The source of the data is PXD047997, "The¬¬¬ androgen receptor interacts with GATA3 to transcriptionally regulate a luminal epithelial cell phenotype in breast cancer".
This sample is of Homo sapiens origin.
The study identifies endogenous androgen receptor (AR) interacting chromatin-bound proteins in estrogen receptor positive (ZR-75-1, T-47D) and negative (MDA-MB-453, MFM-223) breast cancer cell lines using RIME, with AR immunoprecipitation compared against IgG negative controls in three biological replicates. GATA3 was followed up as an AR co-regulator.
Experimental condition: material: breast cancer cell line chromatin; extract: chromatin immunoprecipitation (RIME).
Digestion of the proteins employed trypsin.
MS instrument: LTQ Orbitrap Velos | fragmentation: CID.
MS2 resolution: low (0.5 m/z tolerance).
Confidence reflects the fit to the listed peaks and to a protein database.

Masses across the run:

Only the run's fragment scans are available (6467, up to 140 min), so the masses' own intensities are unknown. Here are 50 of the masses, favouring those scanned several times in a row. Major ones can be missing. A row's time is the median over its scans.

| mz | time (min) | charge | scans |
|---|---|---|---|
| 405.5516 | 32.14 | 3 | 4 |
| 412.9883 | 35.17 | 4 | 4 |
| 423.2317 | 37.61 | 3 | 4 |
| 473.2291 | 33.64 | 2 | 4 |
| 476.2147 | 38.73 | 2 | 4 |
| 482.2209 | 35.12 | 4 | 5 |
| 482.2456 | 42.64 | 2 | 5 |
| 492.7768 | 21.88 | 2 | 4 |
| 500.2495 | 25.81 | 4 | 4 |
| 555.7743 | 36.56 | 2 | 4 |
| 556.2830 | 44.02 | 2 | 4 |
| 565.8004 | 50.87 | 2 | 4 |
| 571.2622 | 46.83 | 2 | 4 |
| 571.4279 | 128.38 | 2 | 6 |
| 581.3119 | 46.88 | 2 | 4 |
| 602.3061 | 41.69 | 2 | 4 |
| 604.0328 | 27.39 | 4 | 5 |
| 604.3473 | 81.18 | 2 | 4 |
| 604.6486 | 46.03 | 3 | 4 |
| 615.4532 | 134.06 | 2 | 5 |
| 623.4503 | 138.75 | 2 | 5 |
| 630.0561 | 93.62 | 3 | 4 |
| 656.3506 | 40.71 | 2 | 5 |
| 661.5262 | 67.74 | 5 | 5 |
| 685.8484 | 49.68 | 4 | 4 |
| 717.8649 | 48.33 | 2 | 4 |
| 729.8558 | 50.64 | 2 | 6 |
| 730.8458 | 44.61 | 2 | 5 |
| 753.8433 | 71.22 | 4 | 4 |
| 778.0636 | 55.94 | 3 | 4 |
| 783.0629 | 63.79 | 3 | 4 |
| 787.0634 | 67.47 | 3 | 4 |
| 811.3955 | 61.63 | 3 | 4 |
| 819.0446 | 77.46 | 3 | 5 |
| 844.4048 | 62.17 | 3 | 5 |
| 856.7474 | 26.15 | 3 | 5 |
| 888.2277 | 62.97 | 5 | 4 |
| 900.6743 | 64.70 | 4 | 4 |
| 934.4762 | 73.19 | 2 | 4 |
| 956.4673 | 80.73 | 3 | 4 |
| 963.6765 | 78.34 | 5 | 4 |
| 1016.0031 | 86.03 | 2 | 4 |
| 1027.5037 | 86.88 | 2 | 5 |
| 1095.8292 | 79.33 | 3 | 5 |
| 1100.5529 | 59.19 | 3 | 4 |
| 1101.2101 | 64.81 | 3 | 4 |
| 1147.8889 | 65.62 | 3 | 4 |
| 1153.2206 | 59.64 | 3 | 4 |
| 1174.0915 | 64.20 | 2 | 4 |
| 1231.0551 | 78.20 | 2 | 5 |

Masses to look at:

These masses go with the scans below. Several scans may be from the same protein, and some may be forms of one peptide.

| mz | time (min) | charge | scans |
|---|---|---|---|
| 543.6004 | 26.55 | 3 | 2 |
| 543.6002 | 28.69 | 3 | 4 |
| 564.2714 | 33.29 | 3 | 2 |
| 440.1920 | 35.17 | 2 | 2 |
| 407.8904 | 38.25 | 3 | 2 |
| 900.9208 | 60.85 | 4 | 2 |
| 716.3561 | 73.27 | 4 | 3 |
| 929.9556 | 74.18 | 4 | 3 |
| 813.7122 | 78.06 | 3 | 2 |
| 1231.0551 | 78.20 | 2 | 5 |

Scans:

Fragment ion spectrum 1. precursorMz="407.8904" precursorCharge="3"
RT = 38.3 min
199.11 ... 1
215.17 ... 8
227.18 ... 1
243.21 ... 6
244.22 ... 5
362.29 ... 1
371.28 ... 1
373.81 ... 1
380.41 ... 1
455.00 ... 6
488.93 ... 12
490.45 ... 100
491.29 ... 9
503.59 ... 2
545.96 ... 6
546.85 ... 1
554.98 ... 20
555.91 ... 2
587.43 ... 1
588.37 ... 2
Possible peptides:
  KTFLDKDAQR 90%
Protein: Remodeling and spacing factor 1 (RSF1, Q96T23)
Peak labels:
y4+ 488.93

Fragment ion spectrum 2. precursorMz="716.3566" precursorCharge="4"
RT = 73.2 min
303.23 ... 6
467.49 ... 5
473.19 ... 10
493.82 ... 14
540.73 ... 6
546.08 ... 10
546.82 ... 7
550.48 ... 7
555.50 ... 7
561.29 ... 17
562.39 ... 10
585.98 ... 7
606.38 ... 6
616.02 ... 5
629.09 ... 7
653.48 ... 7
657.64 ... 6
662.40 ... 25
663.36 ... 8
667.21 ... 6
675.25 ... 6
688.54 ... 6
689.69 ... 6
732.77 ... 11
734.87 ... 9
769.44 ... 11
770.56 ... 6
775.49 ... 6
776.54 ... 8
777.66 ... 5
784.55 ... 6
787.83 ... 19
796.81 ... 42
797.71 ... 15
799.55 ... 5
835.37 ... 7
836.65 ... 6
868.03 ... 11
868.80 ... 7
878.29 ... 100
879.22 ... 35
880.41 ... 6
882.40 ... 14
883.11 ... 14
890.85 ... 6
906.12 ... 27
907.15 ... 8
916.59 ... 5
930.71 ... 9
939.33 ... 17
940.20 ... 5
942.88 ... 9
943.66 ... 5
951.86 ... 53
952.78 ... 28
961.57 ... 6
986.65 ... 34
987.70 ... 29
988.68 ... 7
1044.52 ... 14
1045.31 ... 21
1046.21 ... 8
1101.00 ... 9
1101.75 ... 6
Possible peptides:
  FNKEQQN[Deamidated]AFYEILHLPNLTEEQR 50%
  FN[Deamidated]KEQQNAFYEILHLPNLTEEQR 25%
  FNKEQQ[Deamidated]NAFYEILHLPNLTEEQR 10%
  FNKEQ[Deamidated]QNAFYEILHLPNLTEEQR 5%
Protein: Immunoglobulin G-binding protein A (spa, P38507, Staphylococcus aureus), a common contaminant
Peak labels, taking the likeliest candidate:
y2+ 303.23
y8++ 493.82
y9++ 550.48
y4+ 561.29
y5+ 662.40
y5+ isotope 663.36
y13++ 796.81
y21+++ 868.03
y14++ 878.29
b14++ 882.40
y22+++ 906.12
b15++ 939.33
y15++ 951.86
b8+ 961.57
y8+ 986.65
y17++ or b17++ 1044.52
b18++ 1101.00

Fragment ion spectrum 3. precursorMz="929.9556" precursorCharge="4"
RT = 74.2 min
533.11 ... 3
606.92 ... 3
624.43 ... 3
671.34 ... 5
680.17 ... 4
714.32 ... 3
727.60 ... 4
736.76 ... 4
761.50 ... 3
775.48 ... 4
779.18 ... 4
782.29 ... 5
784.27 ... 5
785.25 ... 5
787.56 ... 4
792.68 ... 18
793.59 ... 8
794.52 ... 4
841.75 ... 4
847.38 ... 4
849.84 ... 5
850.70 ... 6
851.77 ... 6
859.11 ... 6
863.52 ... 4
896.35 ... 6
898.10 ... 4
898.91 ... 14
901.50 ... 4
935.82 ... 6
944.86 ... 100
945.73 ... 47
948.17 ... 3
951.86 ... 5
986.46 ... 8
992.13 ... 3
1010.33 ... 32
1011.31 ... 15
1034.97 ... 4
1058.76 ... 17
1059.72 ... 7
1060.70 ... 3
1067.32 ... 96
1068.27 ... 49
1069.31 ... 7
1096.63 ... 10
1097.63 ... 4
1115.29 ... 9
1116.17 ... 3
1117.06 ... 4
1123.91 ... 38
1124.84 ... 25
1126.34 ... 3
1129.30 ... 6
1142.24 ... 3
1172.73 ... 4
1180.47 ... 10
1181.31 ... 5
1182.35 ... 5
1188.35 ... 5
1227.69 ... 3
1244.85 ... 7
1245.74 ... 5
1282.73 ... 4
Possible peptides:
  FNKDQQSAFYEILNMPNLNEEQRN[Deamidated]GFIQSLK 50%
  FNKDQQSAFYEILNMPNLNEEQRNGFIQ[Deamidated]SLK 20%
  FNKDQQSAFYEILNMPNLN[Deamidated]EEQRNGFIQSLK 10%
Protein: Immunoglobulin G-binding protein A (spa, P38507, Staphylococcus aureus), a common contaminant, if the peptide is right
Peak labels, taking the likeliest candidate:
b6+ 761.50
y7+ or b13++ 792.68
y16++ 944.86
y25+++ 986.46
y17++ 1010.33
y18++ 1067.32
y19++ 1123.91
y20++ 1180.47

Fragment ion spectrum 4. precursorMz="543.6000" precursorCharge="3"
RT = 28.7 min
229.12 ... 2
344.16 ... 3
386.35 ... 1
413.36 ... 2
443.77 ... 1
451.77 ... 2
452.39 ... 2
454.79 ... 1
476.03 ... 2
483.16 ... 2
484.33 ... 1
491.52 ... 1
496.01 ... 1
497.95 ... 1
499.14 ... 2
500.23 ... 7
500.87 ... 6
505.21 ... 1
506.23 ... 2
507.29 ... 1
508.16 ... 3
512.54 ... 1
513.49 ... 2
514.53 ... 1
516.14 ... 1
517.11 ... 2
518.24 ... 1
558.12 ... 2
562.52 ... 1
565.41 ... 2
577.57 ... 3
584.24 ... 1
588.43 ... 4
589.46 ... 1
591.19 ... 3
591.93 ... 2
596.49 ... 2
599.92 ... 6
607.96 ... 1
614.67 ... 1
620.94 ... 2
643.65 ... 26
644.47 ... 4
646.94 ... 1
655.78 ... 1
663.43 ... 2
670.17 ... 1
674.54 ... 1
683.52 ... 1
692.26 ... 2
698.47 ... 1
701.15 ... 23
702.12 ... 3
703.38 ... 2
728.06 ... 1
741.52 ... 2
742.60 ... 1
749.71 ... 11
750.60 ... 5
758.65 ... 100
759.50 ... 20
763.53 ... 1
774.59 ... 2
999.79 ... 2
Possible peptides:
  LN[Deamidated]DSQAPKADAQQNK 95%
Protein: Immunoglobulin G-binding protein A (spa, P38507, Staphylococcus aureus), a common contaminant
Peak labels:
b3+ 344.16
y8++ 451.77
y5+ 588.43
y5+ isotope 589.46
y11++ 599.92
y12++ 643.65
y13++ 701.15
y6+ 703.38
y14-H2O++ or y14-NH3++ 749.71
y14++ 758.65
y7+ 774.59

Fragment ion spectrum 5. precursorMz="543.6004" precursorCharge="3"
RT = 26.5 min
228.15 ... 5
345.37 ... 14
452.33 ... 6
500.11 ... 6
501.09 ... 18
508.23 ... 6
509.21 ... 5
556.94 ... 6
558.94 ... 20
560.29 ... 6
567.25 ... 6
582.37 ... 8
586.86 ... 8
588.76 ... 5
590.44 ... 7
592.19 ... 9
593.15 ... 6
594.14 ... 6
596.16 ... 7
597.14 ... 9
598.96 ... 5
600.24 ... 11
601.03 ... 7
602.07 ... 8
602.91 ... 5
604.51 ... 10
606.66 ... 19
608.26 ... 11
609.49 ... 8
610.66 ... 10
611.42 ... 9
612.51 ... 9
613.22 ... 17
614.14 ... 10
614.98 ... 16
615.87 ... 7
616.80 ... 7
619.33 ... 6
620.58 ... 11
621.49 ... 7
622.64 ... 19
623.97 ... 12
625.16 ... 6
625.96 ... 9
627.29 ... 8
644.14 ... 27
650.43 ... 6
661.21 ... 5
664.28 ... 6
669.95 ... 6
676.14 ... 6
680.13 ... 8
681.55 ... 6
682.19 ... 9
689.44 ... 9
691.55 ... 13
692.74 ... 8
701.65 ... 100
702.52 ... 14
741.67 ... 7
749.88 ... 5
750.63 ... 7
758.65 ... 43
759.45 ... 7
Possible peptides:
  LNDSQAPKADAQQN[Deamidated]K 35%
  LNDSQ[Deamidated]APKADAQQNK 30%
  LNDSQAPKADAQQ[Deamidated]NK 10%
  LNDSQAPKADAQ[Deamidated]QNK 10%
Protein: Immunoglobulin G-binding protein A (spa, P38507, Staphylococcus aureus), a common contaminant
Peak labels, taking the likeliest candidate:
b2+ 228.15
y8++ 452.33
y9++ or y4-NH3+ 501.09
y11++ 600.24
b12++ 620.58
y12++ 644.14
y13++ 701.65
y14++ 758.65

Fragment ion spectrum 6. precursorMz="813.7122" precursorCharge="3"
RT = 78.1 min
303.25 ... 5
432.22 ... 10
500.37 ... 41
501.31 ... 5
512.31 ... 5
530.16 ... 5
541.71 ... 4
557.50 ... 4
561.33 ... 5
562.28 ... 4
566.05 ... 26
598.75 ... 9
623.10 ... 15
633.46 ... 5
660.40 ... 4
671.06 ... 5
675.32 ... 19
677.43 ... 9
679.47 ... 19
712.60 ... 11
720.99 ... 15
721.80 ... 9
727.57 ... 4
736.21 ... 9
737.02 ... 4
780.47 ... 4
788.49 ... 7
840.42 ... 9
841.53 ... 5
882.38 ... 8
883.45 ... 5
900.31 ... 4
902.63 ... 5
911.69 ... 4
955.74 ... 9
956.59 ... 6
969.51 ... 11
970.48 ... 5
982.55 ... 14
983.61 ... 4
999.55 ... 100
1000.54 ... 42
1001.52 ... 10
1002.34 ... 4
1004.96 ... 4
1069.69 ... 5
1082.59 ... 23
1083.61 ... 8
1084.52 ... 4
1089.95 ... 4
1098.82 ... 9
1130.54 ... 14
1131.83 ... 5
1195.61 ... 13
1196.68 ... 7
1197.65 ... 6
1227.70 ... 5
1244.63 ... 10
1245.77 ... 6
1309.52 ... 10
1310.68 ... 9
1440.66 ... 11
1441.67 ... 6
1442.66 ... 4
Possible peptides:
  DQQSAFYEILNMPNLNEEQR 99%
Protein: Immunoglobulin G-binding protein A (spa, P38507, Staphylococcus aureus), a common contaminant
Peak labels:
y2+ 303.25
y3+ 432.22
y8++ 500.37
b5-H2O+ 512.31
b5+ 530.16
y4+ 561.33
y9++ 566.05
b10++ 598.75
y10++ 623.10
b6-NH3+ 660.40
y5+ 675.32
b6+ 677.43
y11++ 679.47
b12++ 720.99
y12++ 736.21
y6+ 788.49
b7+ 840.42
b7+ isotope 841.53
y14++ 882.38
y15++ 955.74
b8+ 969.51
b8+ isotope 970.48
y8+ 999.55
y8+ isotope 1000.54
b9+ 1082.59
b9+ isotope 1083.61
y18++ 1098.82
y9+ 1130.54
b10+ 1195.61
b10+ isotope 1196.68
y10+ 1244.63
y10+ isotope 1245.77
b11+ 1309.52
b11+ isotope 1310.68
b12+ 1440.66
b12+ isotope 1441.67

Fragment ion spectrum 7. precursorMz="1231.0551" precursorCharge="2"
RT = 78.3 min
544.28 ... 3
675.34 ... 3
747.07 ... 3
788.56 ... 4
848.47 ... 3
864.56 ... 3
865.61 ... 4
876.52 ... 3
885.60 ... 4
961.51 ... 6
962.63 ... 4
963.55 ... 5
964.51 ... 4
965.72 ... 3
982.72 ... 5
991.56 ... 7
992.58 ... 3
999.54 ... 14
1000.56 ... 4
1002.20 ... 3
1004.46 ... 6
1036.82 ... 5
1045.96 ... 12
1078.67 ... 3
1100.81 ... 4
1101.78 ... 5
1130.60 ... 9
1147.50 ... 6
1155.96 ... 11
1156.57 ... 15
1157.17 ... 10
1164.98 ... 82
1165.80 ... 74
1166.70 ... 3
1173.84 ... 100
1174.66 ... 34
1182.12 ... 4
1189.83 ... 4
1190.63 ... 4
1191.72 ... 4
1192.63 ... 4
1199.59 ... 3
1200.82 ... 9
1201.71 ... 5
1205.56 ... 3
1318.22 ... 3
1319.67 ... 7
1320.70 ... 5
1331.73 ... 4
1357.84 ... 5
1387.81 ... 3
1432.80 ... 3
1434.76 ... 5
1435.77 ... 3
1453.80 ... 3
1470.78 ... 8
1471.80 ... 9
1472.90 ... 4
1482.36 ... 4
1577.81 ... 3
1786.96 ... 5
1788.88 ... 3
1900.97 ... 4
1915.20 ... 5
Possible peptides: no confident match

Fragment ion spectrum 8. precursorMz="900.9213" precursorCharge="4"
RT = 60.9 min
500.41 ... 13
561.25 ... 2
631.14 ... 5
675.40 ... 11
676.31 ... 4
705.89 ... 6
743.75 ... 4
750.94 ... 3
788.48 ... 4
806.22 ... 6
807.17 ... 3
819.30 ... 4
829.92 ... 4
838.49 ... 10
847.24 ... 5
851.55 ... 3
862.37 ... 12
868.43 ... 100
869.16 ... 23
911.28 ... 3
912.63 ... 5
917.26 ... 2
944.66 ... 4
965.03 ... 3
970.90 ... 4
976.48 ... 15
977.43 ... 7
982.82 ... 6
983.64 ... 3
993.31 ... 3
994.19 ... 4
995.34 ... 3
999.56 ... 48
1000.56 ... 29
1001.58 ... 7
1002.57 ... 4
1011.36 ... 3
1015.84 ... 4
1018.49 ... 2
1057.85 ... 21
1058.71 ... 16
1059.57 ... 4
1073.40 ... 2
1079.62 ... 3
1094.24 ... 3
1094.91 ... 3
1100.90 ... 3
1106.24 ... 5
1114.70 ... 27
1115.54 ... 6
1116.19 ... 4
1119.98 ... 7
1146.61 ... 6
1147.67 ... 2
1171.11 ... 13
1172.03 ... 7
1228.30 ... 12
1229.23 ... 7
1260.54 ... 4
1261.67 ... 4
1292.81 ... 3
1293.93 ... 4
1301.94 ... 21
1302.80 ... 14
Possible peptides:
  ADAQQNKFN[Deamidated]KDQQSAFYEILNM[Oxidation]PNLNEEQR 35%
  ADAQQN[Deamidated]KFNKDQQSAFYEILNM[Oxidation]PNLNEEQR 35%
  ADAQ[Deamidated]QNKFNKDQQSAFYEILNM[Oxidation]PNLNEEQR 10%
  ADAQQ[Deamidated]NKFNKDQQSAFYEILNM[Oxidation]PNLNEEQR 10%
Protein: Immunoglobulin G-binding protein A (spa, P38507, Staphylococcus aureus), a common contaminant
Peak labels, taking the likeliest candidate:
y8++ 500.41
y4+ 561.25
y5+ 675.40
y5+ isotope 676.31
y6+ 788.48
b15++ 838.49
b22+++ 868.43
b25+++ 976.48
y8+ 999.56
y8+ isotope 1000.56
b9+ 1018.49
b19++ 1114.70
y20++ or b21++ 1228.30
y10+ 1260.54
b11+ 1261.67
b22++ 1301.94

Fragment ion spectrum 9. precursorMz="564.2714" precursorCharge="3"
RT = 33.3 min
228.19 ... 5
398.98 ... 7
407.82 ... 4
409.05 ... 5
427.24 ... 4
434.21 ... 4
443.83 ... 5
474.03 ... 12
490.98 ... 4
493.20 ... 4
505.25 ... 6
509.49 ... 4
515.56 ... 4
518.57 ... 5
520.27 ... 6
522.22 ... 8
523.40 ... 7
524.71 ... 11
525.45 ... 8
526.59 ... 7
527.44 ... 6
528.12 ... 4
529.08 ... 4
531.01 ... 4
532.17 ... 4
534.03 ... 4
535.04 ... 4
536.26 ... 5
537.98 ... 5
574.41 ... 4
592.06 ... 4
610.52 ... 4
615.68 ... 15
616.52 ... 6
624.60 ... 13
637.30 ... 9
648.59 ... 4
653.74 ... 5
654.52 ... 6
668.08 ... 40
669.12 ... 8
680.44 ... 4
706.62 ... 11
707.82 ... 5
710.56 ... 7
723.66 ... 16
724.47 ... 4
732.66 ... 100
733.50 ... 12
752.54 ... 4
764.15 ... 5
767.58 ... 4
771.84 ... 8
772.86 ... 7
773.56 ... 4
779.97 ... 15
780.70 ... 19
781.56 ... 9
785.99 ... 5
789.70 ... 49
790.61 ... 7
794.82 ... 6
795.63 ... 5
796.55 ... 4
Possible peptides:
  LNESQAPKADNNFN[Deamidated]K 40%
  LNESQAPKADN[Deamidated]NFNK 40%
  LNESQAPKADNN[Deamidated]FNK 15%
Protein: Immunoglobulin G-binding protein A (spa, P38507, Staphylococcus aureus), a common contaminant
Peak labels, taking the likeliest candidate:
b2+ 228.19
y9++ 524.71
y11++ 624.60
y5+ 637.30
y12++ 668.08
b13-H2O++ 706.62
y13++ 732.66
y14++ 789.70

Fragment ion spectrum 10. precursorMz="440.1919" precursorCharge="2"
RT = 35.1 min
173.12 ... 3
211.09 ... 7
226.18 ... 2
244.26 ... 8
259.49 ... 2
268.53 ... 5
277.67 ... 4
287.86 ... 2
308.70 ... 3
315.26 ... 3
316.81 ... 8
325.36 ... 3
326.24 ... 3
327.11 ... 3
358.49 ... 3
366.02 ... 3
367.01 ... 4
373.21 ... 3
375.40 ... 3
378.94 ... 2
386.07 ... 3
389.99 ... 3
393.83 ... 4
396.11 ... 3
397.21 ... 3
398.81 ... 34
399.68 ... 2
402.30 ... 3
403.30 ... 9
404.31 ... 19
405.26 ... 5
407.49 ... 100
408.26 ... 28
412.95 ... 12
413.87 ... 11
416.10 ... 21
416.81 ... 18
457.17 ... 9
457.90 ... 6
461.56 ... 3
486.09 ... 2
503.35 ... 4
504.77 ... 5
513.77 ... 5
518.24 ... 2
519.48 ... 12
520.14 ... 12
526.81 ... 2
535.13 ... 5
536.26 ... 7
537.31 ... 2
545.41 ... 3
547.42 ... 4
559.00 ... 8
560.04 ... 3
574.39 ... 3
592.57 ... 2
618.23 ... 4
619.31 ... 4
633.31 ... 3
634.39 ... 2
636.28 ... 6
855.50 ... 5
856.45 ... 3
Possible peptides:
  EDDIEMK 55%
Protein: Ubinuclein-2 (UBN2, Q6ZU65), if the peptide is right
Peak labels:
y3+ 407.49
y4+ 520.14
y5-NH3+ 618.23

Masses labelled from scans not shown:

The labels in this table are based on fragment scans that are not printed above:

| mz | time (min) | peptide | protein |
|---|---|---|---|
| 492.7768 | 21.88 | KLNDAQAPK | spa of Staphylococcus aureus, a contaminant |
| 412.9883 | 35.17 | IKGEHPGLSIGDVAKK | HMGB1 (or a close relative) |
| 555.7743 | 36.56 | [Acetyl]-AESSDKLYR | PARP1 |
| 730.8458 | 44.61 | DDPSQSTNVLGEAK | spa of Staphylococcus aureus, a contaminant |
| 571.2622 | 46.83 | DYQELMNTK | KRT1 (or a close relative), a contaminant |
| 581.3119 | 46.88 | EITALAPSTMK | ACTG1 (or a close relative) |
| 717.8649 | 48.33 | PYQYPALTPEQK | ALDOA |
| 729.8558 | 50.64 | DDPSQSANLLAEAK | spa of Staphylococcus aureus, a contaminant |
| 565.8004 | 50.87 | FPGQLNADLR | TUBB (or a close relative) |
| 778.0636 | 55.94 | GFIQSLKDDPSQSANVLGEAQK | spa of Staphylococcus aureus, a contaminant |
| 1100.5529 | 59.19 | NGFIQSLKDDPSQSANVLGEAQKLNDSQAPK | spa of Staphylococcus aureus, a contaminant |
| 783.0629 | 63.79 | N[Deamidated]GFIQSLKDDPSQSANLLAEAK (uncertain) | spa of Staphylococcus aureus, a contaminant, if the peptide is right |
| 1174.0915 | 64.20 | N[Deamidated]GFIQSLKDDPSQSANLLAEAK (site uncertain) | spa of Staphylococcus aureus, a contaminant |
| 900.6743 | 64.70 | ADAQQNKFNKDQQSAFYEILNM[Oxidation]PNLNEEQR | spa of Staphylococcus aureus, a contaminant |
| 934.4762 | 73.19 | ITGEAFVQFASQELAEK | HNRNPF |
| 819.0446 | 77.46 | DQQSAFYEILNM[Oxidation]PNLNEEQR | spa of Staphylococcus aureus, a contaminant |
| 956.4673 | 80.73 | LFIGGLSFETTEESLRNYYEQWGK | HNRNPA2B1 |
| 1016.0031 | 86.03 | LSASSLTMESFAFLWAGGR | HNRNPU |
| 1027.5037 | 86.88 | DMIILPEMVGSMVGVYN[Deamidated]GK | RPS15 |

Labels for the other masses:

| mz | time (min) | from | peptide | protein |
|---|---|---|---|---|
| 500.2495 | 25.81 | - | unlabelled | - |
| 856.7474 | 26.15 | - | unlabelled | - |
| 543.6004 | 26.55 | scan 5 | LNDSQAPKADAQQN[Deamidated]K (site uncertain) | spa of Staphylococcus aureus, a contaminant |
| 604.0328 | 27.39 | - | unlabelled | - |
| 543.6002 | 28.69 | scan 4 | LN[Deamidated]DSQAPKADAQQNK | spa of Staphylococcus aureus, a contaminant |
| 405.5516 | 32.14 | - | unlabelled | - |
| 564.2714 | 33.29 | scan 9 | LNESQAPKADNNFN[Deamidated]K (site uncertain) | spa of Staphylococcus aureus, a contaminant |
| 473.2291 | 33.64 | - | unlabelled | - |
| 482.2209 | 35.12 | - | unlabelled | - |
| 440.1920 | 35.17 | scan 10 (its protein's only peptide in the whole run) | EDDIEMK (uncertain) | UBN2, if the peptide is right (rests on one peptide) |
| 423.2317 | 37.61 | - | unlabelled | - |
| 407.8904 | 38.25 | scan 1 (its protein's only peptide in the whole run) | KTFLDKDAQR | RSF1 (rests on one peptide) |
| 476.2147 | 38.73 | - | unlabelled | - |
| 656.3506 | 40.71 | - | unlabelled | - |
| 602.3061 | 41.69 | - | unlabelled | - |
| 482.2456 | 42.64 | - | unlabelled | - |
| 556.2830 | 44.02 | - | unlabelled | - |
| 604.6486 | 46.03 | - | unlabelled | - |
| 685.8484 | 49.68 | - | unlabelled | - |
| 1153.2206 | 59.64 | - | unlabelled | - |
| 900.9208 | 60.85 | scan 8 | ADAQQNKFN[Deamidated]KDQQSAFYEILNM[Oxidation]PNLNEEQR (site uncertain) | spa of Staphylococcus aureus, a contaminant |
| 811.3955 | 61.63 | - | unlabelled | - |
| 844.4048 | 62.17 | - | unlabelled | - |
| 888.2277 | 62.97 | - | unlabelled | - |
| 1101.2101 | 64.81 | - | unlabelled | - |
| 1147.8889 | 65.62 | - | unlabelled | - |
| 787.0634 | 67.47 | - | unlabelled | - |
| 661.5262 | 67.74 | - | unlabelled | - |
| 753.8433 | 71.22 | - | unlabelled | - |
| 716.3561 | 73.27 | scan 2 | FNKEQQN[Deamidated]AFYEILHLPNLTEEQR (site uncertain) | spa of Staphylococcus aureus, a contaminant |
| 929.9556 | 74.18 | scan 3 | FNKDQQSAFYEILNMPNLNEEQRN[Deamidated]GFIQSLK (only a guess) | spa of Staphylococcus aureus, a contaminant, if the peptide is right |
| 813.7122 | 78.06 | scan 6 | DQQSAFYEILNMPNLNEEQR | spa of Staphylococcus aureus, a contaminant |
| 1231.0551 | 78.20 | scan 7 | unlabelled | - |
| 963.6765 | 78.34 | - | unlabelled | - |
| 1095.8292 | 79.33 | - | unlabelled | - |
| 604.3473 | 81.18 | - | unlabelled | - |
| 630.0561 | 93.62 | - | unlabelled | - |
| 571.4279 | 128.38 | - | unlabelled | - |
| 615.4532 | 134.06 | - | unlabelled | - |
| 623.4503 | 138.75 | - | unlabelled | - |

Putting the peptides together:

- Scans 2, 4, 5, 6, 8 and 9: 5 peptides of Immunoglobulin G-binding protein A (spa, P38507, Staphylococcus aureus), a common contaminant. These scans cover residues 85-122, 146-160 and 274-296 of its 508 residues. Scan 3 may belong here too.